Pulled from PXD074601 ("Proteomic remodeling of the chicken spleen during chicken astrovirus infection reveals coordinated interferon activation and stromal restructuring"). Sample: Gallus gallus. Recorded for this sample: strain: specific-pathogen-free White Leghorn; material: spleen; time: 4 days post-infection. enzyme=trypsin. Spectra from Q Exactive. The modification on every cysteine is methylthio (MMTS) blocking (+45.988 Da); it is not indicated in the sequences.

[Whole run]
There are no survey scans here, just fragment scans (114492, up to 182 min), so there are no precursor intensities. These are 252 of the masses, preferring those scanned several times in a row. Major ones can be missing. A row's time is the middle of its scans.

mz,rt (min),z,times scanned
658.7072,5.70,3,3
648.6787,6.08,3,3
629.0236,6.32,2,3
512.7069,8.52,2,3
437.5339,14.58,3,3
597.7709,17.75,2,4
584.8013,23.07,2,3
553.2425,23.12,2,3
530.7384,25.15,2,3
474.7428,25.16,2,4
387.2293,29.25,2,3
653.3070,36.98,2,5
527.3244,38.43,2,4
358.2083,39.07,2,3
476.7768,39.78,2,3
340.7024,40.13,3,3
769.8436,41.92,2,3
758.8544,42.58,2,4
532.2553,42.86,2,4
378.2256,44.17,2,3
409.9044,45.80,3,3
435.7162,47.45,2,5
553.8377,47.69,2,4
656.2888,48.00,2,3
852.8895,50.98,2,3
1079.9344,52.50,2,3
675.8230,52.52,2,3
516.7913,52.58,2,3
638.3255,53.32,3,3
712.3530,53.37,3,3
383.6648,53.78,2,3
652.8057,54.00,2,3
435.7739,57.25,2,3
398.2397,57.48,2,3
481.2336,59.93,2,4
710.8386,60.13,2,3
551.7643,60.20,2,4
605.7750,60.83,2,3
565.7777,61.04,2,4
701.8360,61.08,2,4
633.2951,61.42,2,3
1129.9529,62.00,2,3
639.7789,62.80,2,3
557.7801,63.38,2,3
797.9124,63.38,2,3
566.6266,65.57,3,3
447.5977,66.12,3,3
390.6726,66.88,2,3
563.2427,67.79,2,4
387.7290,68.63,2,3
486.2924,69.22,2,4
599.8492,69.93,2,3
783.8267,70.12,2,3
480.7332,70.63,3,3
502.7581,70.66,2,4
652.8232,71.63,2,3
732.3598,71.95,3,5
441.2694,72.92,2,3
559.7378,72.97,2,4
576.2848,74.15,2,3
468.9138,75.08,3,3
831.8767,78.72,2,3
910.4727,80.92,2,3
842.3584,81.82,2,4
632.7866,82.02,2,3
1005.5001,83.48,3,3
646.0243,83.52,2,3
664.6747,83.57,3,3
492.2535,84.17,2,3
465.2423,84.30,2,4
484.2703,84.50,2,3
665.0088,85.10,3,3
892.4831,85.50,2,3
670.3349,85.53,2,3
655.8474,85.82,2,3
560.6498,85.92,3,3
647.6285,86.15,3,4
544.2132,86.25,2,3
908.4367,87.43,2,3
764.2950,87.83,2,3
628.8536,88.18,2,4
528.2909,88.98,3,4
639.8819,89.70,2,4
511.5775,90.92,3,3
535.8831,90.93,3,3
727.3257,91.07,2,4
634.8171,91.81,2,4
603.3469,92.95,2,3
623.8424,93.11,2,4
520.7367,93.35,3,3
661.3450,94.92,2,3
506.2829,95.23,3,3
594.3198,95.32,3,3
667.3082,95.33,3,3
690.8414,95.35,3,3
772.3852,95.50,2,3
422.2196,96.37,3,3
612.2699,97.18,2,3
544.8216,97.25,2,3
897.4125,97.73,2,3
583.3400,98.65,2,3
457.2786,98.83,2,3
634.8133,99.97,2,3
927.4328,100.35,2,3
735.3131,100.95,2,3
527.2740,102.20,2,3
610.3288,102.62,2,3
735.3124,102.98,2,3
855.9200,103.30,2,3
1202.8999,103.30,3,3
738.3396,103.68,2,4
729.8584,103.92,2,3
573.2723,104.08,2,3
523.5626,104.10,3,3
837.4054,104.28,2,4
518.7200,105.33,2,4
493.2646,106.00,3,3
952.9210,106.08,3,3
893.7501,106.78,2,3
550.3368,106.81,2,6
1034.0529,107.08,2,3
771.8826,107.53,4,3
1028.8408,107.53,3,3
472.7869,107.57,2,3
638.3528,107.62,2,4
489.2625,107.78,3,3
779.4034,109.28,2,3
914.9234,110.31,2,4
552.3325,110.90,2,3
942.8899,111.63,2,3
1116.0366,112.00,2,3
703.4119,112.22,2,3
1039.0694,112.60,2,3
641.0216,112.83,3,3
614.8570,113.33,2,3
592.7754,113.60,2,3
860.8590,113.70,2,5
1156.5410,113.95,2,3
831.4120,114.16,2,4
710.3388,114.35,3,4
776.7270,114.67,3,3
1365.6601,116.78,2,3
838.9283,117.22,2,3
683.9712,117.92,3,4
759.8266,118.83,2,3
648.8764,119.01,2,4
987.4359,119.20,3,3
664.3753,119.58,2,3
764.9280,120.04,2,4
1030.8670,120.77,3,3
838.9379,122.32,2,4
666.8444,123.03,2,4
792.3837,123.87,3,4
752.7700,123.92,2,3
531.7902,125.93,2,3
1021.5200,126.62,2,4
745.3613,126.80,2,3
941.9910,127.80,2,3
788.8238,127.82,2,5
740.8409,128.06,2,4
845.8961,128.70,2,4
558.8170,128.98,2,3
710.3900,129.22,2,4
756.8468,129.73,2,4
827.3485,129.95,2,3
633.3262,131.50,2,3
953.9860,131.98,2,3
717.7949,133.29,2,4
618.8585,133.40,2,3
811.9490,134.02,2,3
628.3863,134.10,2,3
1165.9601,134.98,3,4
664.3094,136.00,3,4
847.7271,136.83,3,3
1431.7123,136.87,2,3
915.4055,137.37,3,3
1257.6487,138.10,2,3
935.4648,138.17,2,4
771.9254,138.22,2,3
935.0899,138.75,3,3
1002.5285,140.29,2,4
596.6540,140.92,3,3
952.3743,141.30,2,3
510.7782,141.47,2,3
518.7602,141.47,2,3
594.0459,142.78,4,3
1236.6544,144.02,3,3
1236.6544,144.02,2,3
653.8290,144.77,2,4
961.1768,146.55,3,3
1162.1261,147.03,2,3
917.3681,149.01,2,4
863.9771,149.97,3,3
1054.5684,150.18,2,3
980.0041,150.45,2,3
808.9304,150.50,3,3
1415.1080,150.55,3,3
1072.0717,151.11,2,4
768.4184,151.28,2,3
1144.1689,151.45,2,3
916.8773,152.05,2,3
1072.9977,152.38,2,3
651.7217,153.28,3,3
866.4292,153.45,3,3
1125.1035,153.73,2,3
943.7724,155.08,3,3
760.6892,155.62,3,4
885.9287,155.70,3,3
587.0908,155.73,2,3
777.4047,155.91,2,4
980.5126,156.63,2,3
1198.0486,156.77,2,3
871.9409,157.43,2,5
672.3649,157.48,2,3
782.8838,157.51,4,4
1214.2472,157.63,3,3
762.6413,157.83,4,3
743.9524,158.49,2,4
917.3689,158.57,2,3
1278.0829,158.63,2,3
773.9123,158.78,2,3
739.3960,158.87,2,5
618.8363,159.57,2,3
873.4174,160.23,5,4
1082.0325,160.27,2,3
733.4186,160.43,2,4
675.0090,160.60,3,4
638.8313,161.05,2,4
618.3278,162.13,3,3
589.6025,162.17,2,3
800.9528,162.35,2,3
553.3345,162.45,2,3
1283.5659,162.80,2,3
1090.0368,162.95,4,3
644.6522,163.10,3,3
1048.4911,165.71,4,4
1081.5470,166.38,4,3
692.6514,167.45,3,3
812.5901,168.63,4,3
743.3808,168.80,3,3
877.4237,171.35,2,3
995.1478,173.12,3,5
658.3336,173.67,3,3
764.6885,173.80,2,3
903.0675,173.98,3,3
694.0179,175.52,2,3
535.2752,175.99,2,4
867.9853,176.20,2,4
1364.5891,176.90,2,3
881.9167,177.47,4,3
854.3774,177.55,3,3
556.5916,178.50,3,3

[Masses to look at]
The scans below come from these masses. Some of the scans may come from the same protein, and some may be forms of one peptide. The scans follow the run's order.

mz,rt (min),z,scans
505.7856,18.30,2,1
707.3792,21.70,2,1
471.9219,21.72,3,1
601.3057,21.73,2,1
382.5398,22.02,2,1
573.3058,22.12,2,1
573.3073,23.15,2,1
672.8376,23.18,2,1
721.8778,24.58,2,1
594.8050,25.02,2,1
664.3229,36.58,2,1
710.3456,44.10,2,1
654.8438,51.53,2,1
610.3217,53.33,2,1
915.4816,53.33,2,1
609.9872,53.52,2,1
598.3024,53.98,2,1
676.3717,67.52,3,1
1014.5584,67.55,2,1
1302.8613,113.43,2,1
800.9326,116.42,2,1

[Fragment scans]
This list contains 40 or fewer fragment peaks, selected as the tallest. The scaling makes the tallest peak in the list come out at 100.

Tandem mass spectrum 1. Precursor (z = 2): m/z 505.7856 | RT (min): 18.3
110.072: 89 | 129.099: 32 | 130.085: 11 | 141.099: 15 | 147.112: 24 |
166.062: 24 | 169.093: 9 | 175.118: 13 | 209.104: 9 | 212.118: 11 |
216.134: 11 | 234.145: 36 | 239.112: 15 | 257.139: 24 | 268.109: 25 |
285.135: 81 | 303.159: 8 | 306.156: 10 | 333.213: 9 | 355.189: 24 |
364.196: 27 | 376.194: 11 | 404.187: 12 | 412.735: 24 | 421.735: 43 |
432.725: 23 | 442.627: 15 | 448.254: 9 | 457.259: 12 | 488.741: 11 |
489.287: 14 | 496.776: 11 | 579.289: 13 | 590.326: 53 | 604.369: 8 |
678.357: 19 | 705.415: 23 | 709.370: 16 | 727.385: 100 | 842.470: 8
Candidates:
- PAHTTAVVSK, probability 99%
Source protein: Caldesmon (CALD1, P12957)
What each peak is: y1 +K 147.112, y2 +S 234.145, y3 +V 333.213, y6 +TAV 604.369, y7 +T 705.415, y8 +H 842.470, y9^2+ +A 457.259, b3 +PAH 306.156, b6 +TTA 579.289, b7 +V 678.357, y1-NH3 130.085, y2-H2O 216.134, y8-H2O^2+ 412.735, y9-H2O^2+ 448.254, parent-H2O^2+ 496.776, internal-AH 209.104, internal-HT 239.112, imm(H) 110.072

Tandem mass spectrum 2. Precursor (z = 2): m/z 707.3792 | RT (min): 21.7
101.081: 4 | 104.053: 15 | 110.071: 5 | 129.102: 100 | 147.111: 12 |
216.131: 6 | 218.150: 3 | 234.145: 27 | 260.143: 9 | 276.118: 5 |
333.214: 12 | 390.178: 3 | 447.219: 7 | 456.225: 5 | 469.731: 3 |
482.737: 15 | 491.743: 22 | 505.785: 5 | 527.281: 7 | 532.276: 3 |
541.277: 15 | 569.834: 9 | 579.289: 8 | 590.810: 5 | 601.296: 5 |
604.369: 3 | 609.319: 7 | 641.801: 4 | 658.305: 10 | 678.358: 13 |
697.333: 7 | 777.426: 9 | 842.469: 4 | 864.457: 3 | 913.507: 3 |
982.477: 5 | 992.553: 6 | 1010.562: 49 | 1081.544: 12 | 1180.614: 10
Compared with scan 1, this peptide measures about 403.19 Da heavier. Recurring here: scan 1's y1, y2, y3, y6 and y8. Moved by the same mass: that scan's b6 to 982.477 (b10 here), b7 to 1081.544 (b11 here).
Candidates:
- SGMKPAHTTAVVSK, probability 99%
Source protein: Caldesmon (CALD1, P12957)
What each peak is: y1 +K 147.111, y2 +S 234.145, y3 +V 333.214, y6 +TAV 604.369, y8 +HT 842.469, y9 +A 913.507, y10 +P 1010.562, y10^2+ 505.785, y11^2+ +K 569.834, b9^2+ 456.225, b10 +A 982.477, b10^2+ 491.743, b11 +V 1081.544, b11^2+ 541.277, b12 +V 1180.614, b12^2+ 590.810, y1-H2O 129.102, y10-H2O 992.553, b9-H2O^2+ 447.219, b10-H2O^2+ 482.737, b11-H2O^2+ 532.276, internal-MK 260.143, internal-PAHTTA 579.289, imm(M) 104.053, imm(H) 110.071

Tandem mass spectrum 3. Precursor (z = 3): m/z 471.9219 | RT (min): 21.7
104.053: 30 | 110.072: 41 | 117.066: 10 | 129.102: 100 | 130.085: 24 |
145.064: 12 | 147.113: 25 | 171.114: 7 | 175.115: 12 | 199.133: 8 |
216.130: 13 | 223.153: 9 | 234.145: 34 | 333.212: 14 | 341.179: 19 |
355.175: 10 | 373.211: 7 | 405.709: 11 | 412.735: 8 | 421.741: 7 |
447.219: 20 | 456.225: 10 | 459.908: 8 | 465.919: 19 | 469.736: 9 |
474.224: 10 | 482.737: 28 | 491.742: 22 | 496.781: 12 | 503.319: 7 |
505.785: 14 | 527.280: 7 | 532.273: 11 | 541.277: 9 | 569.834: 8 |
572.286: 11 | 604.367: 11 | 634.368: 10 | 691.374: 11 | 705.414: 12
Same neutral mass as scan 2, in a different charge state and at about the same time. Recurring here: scan 2's b10^2+, b11^2+, y1, y2, y3, y6, y10^2+ and y11^2+.
Candidates:
- SGMKPAHTTAVVSK, probability 99%
Source protein: Caldesmon (CALD1, P12957)
What each peak is: y1 +K 147.113, y2 +S 234.145, y3 +V 333.212, y5 +AV 503.319, y6 +T 604.367, y7 +T 705.414, y8^2+ +H 421.741, y10^2+ +PA 505.785, y11^2+ +K 569.834, b6 572.286, b7^2+ +H 355.175, b9^2+ +TT 456.225, b10^2+ +A 491.742, b11^2+ +V 541.277, y1-H2O 129.102, y1-NH3 130.085, y8-H2O^2+ 412.735, y10-H2O^2+ 496.781, b9-H2O^2+ 447.219, b10-H2O^2+ 482.737, b11-H2O^2+ 532.273, a2 117.066, parent-H2O^3+ 465.919, internal-AV 171.114, internal-TTAV 373.211, imm(M) 104.053, imm(H) 110.072

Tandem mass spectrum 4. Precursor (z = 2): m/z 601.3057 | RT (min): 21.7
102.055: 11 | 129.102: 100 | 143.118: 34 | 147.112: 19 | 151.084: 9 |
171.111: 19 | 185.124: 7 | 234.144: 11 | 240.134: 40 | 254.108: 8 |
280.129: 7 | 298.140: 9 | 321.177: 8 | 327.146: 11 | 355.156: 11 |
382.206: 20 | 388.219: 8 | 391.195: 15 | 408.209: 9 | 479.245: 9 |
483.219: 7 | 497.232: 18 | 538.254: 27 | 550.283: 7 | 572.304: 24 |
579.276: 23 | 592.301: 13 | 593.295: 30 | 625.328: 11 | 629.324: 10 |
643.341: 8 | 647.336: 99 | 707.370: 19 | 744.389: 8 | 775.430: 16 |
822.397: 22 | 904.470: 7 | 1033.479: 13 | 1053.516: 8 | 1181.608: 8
Candidates:
- (pyro)-QSVEKPAASSSK, probability 99%
Source protein: Caldesmon (CALD1, P12957)
What each peak is: y1 +K 147.112, y2 +S 234.144, y3 +S 321.177, y4 +S 408.209, y5 +A 479.245, y6 +A 550.283, y7 +P 647.336, y8 +K 775.430, y8^2+ 388.219, y9 +E 904.470, b3 +(pyro)-QSV 298.140, y1-H2O 129.102, y7-H2O 629.324, b3-H2O 280.129, b5-NH3 538.254, parent-H2O^2+ 592.301, internal-PAA 240.134, imm(E) 102.055

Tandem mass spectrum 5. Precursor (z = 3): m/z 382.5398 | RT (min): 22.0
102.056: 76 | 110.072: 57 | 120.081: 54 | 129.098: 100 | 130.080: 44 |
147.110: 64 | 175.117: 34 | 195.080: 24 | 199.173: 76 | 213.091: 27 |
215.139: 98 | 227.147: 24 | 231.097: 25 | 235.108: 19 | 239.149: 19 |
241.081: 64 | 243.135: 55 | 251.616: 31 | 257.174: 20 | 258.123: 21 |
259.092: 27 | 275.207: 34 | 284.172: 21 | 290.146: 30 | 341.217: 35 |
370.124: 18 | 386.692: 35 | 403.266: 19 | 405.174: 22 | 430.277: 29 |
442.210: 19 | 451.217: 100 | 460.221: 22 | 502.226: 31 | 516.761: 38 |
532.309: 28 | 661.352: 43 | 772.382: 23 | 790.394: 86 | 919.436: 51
Candidates:
- ILEEEEQKK, probability 99%
Source protein: Caldesmon (CALD1, P12957)
What each peak is: y2 +KK 275.207, y3 +Q 403.266, y4 +E 532.309, y5 +E 661.352, y6 +E 790.394, y7 +E 919.436, y7^2+ 460.221, y8^2+ +L 516.761, y6-H2O 772.382, y6-H2O^2+ 386.692, y7-H2O^2+ 451.217, imm(E) 102.056

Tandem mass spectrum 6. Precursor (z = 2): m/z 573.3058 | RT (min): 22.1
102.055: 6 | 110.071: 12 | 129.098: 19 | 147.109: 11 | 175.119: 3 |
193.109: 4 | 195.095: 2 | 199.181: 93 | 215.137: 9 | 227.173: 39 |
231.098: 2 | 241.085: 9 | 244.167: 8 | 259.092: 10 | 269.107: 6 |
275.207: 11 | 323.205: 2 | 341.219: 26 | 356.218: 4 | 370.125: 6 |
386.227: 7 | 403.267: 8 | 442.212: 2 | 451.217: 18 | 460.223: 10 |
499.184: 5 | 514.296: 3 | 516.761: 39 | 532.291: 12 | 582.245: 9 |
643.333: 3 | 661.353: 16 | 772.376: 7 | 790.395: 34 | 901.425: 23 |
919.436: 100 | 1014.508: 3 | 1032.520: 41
Same neutral mass as scan 5, in a different charge state and at about the same time. Shared peaks include that scan's y2, y3, y5, y6, y7, y7^2+ and y8^2+.
Candidates:
- ILEEEEQKK, probability 99%
Source protein: Caldesmon (CALD1, P12957)
What each peak is: y2 +KK 275.207, y3 +Q 403.267, y5 +EE 661.353, y6 +E 790.395, y7 +E 919.436, y7^2+ 460.223, y8 +L 1032.520, y8^2+ 516.761, b2 +IL 227.173, b3 +E 356.218, y4-H2O 514.296, y6-H2O 772.376, y7-H2O 901.425, y7-H2O^2+ 451.217, y8-H2O 1014.508, a2 199.181, internal-EE-CO 231.098, internal-EE 259.092, imm(E) 102.055

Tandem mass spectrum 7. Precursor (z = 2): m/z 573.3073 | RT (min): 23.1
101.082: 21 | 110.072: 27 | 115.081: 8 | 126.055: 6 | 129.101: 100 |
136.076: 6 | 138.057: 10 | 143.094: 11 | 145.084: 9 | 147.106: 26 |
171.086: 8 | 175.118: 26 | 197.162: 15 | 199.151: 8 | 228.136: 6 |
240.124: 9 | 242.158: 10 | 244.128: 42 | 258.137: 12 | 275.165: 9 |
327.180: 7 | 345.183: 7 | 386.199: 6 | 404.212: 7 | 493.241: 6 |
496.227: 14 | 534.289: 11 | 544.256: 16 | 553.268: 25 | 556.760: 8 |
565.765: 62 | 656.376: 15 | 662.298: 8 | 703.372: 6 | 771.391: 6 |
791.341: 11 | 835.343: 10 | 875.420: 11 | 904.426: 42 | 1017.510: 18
Candidates:
- KILEEEEQK, probability 90%
Source protein: Caldesmon (CALD1, P12957)
What each peak is: y3 +EQK 404.212, y5 +EE 662.298, y6 +E 791.341, y7 +L 904.426, y8 +I 1017.510, y1-H2O 129.101, y3-H2O 386.199

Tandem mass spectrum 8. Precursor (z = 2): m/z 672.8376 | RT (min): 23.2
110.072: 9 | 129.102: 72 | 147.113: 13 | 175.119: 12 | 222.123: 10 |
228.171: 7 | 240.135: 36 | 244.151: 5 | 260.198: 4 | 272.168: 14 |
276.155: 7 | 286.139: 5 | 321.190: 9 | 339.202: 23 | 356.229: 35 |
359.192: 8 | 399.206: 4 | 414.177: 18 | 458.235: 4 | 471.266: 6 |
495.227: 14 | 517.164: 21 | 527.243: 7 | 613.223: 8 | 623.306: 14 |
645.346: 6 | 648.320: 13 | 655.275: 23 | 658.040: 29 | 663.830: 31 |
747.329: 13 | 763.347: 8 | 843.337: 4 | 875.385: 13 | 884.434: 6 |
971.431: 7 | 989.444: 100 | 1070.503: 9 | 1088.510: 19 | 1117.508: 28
Candidates:
- QKVPEDGVSEEK, probability 99%
Source protein: Caldesmon (CALD1, P12957)
What each peak is: y1 +K 147.113, y2 +E 276.155, y6 648.320, y7 +D 763.347, y9 +PE 989.444, y9^2+ 495.227, y10 +V 1088.510, b3 +QKV 356.229, y1-H2O 129.102, y9-H2O 971.431, y10-H2O 1070.503, b2-NH3 240.135, b3-NH3 339.202, parent-H2O^2+ 663.830, internal-KV 228.171

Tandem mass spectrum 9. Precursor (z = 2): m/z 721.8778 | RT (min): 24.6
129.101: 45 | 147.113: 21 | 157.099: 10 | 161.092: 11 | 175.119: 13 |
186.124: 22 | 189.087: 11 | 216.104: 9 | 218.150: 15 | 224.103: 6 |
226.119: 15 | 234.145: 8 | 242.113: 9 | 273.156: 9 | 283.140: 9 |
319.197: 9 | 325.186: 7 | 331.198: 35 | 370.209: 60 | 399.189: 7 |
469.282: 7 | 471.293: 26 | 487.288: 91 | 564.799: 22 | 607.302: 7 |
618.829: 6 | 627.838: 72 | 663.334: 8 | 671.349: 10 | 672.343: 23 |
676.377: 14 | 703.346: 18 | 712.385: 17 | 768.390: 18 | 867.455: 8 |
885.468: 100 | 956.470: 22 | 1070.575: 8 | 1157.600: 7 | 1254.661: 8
Candidates:
- TSPSGKPSVDPATAK, probability 99%
Source protein: Anamorsin (CIAPIN1, Q5ZJA2)
What each peak is: y1 +K 147.113, y2 +A 218.150, y3 +T 319.197, y5 +PA 487.288, y9 885.468, y11 +GK 1070.575, y13 +PS 1254.661, y13^2+ 627.838, y14^2+ +S 671.349, b2 +TS 189.087, b10 956.470, y1-H2O 129.101, y5-H2O 469.282, y9-H2O 867.455, y13-H2O^2+ 618.829, a2 161.092, internal-GK 186.124, internal-PSG-H2O 224.103, internal-PSG 242.113, internal-SGK 273.156, internal-PSGK 370.209, internal-PSVD 399.189

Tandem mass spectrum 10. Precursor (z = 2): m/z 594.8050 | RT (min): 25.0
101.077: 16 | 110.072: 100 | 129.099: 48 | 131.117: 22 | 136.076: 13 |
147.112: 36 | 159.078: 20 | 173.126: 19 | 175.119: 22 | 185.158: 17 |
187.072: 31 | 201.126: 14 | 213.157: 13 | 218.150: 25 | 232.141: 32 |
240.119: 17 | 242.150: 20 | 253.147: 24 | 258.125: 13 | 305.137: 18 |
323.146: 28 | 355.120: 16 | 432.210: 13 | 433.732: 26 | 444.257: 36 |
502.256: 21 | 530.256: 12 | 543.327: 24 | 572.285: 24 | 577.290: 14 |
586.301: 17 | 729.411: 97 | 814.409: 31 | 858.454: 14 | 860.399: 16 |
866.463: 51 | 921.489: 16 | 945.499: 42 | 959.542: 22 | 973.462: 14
Candidates:
- GQHHWVPATR, probability 99%
Source protein: Acyl-coenzyme A thioesterase 8 (ACOT8, A0A8V0YMJ0)
What each peak is: y1 +R 175.119, y4 +PAT 444.257, y5 +V 543.327, y6 +W 729.411, y7 +H 866.463, y7^2+ 433.732, y8^2+ +H 502.256, b3 +GQH 323.146, b3-H2O 305.137, parent-NH3^2+ 586.301, imm(H) 110.072

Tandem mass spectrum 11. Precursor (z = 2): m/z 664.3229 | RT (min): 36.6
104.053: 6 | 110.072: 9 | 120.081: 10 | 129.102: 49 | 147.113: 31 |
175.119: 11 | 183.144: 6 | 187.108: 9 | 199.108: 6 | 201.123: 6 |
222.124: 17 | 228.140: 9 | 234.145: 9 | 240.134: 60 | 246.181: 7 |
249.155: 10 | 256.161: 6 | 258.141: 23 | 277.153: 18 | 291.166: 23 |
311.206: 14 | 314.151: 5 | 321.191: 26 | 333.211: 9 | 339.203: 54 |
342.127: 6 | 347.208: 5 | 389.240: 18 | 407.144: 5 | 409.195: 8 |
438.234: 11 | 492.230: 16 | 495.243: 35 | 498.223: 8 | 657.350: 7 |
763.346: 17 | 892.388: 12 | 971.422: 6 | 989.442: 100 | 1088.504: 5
Against scan 8, this peptide measures about 17.03 Da lighter. The peaks in common include that scan's y1, y7, y9 and y10. Shifted by that mass: that scan's b3 to 339.203.
Candidates:
- (pyro)-QKVPEDGVSEEK, probability 99%
Source protein: Caldesmon (CALD1, P12957)
What each peak is: y1 +K 147.113, y4 +SEE 492.230, y7 +DGV 763.346, y8 +E 892.388, y9 +P 989.442, y10 +V 1088.504, b2 +(pyro)-QK 240.134, b3 +V 339.203, y1-H2O 129.102, y2-H2O 258.141, b2-H2O 222.124, b3-H2O 321.191, a3 311.206, internal-VS 187.108, internal-PED 342.127, internal-PEDGV 498.223

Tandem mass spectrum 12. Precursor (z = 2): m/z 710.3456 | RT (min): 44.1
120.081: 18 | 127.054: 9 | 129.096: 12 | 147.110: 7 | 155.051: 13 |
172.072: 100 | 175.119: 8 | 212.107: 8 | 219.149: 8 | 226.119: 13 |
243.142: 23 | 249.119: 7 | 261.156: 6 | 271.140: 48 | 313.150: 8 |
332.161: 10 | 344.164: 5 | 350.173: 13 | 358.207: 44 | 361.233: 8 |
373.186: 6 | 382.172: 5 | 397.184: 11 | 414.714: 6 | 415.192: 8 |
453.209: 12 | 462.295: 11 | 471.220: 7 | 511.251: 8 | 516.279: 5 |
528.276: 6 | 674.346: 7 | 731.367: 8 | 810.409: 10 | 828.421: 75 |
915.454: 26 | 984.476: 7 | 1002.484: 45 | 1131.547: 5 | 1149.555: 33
Candidates:
- GNVFSSPGGTGTPNK, probability 99%
Source protein: Caldesmon (CALD1, P12957)
What each peak is: y2 +NK 261.156, y3 +P 358.207, y5 +GT 516.279, y7 +GT 674.346, y8 +G 731.367, y9 +P 828.421, y9^2+ 414.714, y10 +S 915.454, y11 +S 1002.484, y12 +F 1149.555, b2 +GN 172.072, b3 +V 271.140, y9-H2O 810.409, y11-H2O 984.476, y12-H2O 1131.547, a3 243.142, internal-TPN 313.150, internal-PGGTGT 471.220, imm(F) 120.081

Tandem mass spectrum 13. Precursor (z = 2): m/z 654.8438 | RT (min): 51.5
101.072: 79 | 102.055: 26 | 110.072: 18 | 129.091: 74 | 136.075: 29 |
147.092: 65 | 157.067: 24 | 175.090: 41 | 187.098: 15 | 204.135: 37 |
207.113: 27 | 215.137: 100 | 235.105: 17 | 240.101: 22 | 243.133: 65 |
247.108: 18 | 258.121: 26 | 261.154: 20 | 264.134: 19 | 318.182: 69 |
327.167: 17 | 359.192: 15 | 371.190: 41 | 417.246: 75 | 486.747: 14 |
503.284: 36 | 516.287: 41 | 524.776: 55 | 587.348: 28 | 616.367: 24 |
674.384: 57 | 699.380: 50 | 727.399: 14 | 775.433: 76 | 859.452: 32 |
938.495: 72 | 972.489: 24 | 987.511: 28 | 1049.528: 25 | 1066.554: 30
Candidates:
- LEQYTSAVVGNK, probability 99%
Source protein: Caldesmon (CALD1, P12957)
What each peak is: y2 +NK 261.154, y3 +G 318.182, y4 +V 417.246, y6 +AV 587.348, y7 +S 674.384, y8 +T 775.433, y9 +Y 938.495, y10 +Q 1066.554, b2 +LE 243.133, b3 +Q 371.190, y10-NH3 1049.528, y10-H2O^2+ 524.776, a2 215.137, internal-TSAV 359.192, imm(Q) 101.072, imm(E) 102.055, imm(Y) 136.075

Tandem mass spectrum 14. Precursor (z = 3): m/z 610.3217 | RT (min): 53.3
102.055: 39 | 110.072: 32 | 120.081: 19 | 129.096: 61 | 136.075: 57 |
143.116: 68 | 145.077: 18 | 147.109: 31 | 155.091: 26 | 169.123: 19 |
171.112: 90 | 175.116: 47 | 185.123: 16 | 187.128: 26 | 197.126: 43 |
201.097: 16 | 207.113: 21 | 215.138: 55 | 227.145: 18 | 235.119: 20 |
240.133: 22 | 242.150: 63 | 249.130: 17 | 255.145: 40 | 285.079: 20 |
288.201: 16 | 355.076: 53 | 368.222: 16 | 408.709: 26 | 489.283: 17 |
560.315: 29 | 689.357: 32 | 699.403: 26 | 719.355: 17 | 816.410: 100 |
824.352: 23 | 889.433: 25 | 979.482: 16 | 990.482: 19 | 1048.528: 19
Candidates:
- ELQKEPLTAEEAQSVR isolated at M+1, probability 90%
Source protein: a variant or close relative of Anamorsin (CIAPIN1, Q5ZJA2)
What each peak is: y1 +R 175.116, y4 +QSV 489.283, y5 +A 560.315, y6 +E 689.357, y8 +AE 889.433, y9 +T 990.482, a1 102.055, a2 215.138

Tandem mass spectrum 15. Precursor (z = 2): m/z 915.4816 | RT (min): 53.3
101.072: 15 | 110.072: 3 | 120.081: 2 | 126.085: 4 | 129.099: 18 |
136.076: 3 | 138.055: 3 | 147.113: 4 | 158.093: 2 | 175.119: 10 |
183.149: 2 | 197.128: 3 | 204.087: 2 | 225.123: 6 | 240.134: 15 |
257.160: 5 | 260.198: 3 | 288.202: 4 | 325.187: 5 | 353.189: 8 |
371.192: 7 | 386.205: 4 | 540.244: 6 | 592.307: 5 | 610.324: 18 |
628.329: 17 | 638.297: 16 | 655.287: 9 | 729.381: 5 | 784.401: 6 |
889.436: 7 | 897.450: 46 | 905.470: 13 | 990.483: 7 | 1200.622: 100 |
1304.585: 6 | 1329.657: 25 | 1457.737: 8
Candidates:
- ELQKEPLTAEEAQSVR isolated at M+2, probability 90%
Source protein: a variant or close relative of Anamorsin (CIAPIN1, Q5ZJA2)
What each peak is: y1 +R 175.119, y8 889.436, y9 +T 990.483, y11 +PL 1200.622, y12 +E 1329.657, y13^2+ +K 729.381, b3 +ELQ 371.192, b5 +KE 628.329, y1-NH3 158.093, y2-NH3 257.160, y11-NH3^2+ 592.307, y14-H2O^2+ 784.401, b2-H2O 225.123, b5-H2O 610.324, parent-H2O^2+ 905.470, internal-QKE 386.205, imm(Q) 101.072

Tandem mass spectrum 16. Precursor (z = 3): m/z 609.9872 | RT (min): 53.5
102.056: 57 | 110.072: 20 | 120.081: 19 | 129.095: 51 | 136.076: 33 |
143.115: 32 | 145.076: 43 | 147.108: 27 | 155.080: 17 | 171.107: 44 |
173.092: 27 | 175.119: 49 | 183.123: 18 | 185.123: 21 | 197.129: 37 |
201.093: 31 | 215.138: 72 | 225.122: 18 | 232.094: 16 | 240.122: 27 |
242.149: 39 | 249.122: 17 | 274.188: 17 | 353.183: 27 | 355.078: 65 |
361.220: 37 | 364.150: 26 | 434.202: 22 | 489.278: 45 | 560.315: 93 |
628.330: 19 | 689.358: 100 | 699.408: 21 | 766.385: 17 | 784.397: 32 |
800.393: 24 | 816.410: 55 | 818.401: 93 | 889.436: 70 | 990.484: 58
Candidates:
- ELQKEPLTAEEAQSVR, probability 99%
Source protein: a variant or close relative of Anamorsin (CIAPIN1, Q5ZJA2)
What each peak is: y1 +R 175.119, y2 +V 274.188, y3 +S 361.220, y4 +Q 489.278, y5 +A 560.315, y6 +E 689.358, y7 +E 818.401, y8 +A 889.436, y9 +T 990.484, b5 628.330, y7-H2O 800.393, b2-H2O 225.122, b3-H2O 353.183, a1 102.056, a2 215.138, internal-TA-H2O 155.080, internal-TA 173.092, internal-LQ 242.149

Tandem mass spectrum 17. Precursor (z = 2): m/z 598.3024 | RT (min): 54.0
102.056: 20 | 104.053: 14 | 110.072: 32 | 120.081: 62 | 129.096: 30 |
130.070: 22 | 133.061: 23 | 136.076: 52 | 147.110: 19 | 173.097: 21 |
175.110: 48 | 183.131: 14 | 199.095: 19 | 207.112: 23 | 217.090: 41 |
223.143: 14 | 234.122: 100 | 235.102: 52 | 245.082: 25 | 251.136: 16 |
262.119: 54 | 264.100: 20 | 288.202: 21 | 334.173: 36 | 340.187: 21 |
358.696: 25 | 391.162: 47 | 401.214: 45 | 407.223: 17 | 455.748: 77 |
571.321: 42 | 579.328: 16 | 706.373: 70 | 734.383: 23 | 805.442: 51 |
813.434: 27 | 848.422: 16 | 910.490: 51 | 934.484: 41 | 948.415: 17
Candidates:
- NFEVGSSSQLK, probability 85%
Source protein: Anamorsin (CIAPIN1, Q5ZJA2)
What each peak is: y7 706.373, y8 +V 805.442, y9 +E 934.484, b2 +NF 262.119, b3 +E 391.162, a2 234.122, imm(E) 102.056, imm(F) 120.081

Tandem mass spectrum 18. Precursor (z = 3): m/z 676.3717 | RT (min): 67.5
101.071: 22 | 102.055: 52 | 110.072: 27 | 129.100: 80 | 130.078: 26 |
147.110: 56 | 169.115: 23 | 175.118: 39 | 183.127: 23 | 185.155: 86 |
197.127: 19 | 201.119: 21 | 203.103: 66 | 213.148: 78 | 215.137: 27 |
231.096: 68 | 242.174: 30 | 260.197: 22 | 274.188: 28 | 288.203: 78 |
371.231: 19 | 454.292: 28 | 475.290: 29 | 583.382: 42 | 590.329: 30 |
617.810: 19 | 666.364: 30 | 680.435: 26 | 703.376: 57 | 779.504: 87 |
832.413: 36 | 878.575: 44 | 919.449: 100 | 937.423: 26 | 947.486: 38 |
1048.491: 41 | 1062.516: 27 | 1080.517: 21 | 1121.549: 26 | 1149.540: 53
Candidates:
- VLLKEPVVTESENNSQIK, probability 99%
Source protein: Anamorsin (CIAPIN1, Q5ZJA2)
What each peak is: y2 +IK 260.197, y4 +SQ 475.290, y6 +NN 703.376, y7 +E 832.413, y8 +S 919.449, y9 +E 1048.491, y10 +T 1149.540, b5 583.382, b6 +P 680.435, b7 +V 779.504, b8 +V 878.575, y3-NH3 371.231, imm(Q) 101.071, imm(E) 102.055

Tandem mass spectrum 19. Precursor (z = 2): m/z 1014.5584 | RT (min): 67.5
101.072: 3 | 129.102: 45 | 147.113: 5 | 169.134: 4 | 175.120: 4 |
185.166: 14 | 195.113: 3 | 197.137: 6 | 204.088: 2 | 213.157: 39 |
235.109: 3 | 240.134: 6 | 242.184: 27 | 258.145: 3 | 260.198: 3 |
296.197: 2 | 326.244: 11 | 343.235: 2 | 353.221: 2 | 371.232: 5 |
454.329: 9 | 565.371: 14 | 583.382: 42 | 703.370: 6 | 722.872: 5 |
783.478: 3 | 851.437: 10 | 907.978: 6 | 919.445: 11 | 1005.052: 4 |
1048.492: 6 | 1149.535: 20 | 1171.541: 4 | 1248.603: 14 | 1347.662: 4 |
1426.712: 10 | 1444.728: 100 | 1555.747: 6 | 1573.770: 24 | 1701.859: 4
Candidates:
- VLLKEPVVTESENNSQIK isolated at M+1, probability 99%
Source protein: Anamorsin (CIAPIN1, Q5ZJA2)
What each peak is: y1 +K 147.113, y2 +I 260.198, y6 703.370, y8 +SE 919.445, y9 +E 1048.492, y10 +T 1149.535, y11 +V 1248.603, y12 +V 1347.662, y13 +P 1444.728, y13^2+ 722.872, y14 +E 1573.770, y15 +K 1701.859, y15^2+ 851.437, y16^2+ +L 907.978, b2 +VL 213.157, b3 +L 326.244, b5 +KE 583.382, y1-H2O 129.102, y2-H2O 242.184, y3-NH3 371.232, y13-H2O 1426.712, y14-H2O 1555.747, b5-H2O 565.371, a2 185.166, parent-H2O^2+ 1005.052, internal-KE-H2O 240.134, internal-KE 258.145, internal-PVV 296.197, imm(Q) 101.072

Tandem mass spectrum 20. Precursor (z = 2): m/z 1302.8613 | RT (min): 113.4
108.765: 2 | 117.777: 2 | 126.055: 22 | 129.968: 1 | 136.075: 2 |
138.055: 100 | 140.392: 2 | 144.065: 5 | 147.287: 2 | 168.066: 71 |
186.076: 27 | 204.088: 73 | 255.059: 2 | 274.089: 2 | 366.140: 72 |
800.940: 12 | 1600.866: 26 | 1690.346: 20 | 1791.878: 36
Candidates: no peptide assigned

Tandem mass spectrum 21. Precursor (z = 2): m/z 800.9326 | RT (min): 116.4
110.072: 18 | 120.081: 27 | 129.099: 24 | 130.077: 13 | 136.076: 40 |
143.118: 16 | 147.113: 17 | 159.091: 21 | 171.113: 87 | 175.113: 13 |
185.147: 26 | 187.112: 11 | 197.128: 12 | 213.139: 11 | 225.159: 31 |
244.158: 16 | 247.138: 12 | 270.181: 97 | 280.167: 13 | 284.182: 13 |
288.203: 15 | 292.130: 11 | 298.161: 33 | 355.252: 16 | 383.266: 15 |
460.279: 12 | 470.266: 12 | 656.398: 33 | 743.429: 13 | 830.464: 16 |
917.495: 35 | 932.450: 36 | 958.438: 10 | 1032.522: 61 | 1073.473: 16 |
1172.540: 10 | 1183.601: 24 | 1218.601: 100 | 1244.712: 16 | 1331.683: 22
Candidates:
- VAVIWDSSSPVEALK, probability 99%
Source protein: Anamorsin (CIAPIN1, Q5ZJA2)
What each peak is: y1 +K 147.113, y4 +EAL 460.279, y6 +PV 656.398, y7 +S 743.429, y8 +S 830.464, y9 +S 917.495, y10 +D 1032.522, y11 +W 1218.601, y12 +I 1331.683, b2 +VA 171.113, b3 +V 270.181, b4 +I 383.266, a2 143.118, internal-PV 197.128, imm(W) 159.091

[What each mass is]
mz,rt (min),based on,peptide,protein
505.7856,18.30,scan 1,PAHTTAVVSK,CALD1
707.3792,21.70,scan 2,SGMKPAHTTAVVSK,CALD1
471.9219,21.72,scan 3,SGMKPAHTTAVVSK,CALD1
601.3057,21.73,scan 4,(pyro)-QSVEKPAASSSK,CALD1
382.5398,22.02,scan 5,ILEEEEQKK,CALD1
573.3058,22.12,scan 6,ILEEEEQKK,CALD1
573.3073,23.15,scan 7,KILEEEEQK,CALD1
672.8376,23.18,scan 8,QKVPEDGVSEEK,CALD1
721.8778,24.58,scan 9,TSPSGKPSVDPATAK,CIAPIN1
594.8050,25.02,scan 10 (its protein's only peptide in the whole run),GQHHWVPATR,ACOT8 (rests on one peptide)
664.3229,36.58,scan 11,(pyro)-QKVPEDGVSEEK,CALD1
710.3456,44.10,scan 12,GNVFSSPGGTGTPNK,CALD1
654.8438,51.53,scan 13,LEQYTSAVVGNK,CALD1
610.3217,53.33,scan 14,ELQKEPLTAEEAQSVR isolated at M+1,a variant or close relative of CIAPIN1
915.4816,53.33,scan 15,ELQKEPLTAEEAQSVR isolated at M+2,a variant or close relative of CIAPIN1
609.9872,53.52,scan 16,ELQKEPLTAEEAQSVR,a variant or close relative of CIAPIN1
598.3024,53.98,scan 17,NFEVGSSSQLK,CIAPIN1
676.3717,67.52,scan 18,VLLKEPVVTESENNSQIK,CIAPIN1
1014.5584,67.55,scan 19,VLLKEPVVTESENNSQIK isolated at M+1,CIAPIN1
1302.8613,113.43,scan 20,not assigned,-
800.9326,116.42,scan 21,VAVIWDSSSPVEALK,CIAPIN1

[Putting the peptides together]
- Scans 1, 2, 3, 4, 5, 6, 7, 8, 11, 12 and 13: 8 peptides of Caldesmon (CALD1, P12957). These scans cover residues 536-545, 579-590, 619-632, 637-648, 677-691 and 740-751 of its 771 residues.
- Scans 9, 14, 15, 16, 17, 18, 19 and 21: 5 peptides of Anamorsin (CIAPIN1, Q5ZJA2) or of its close relatives.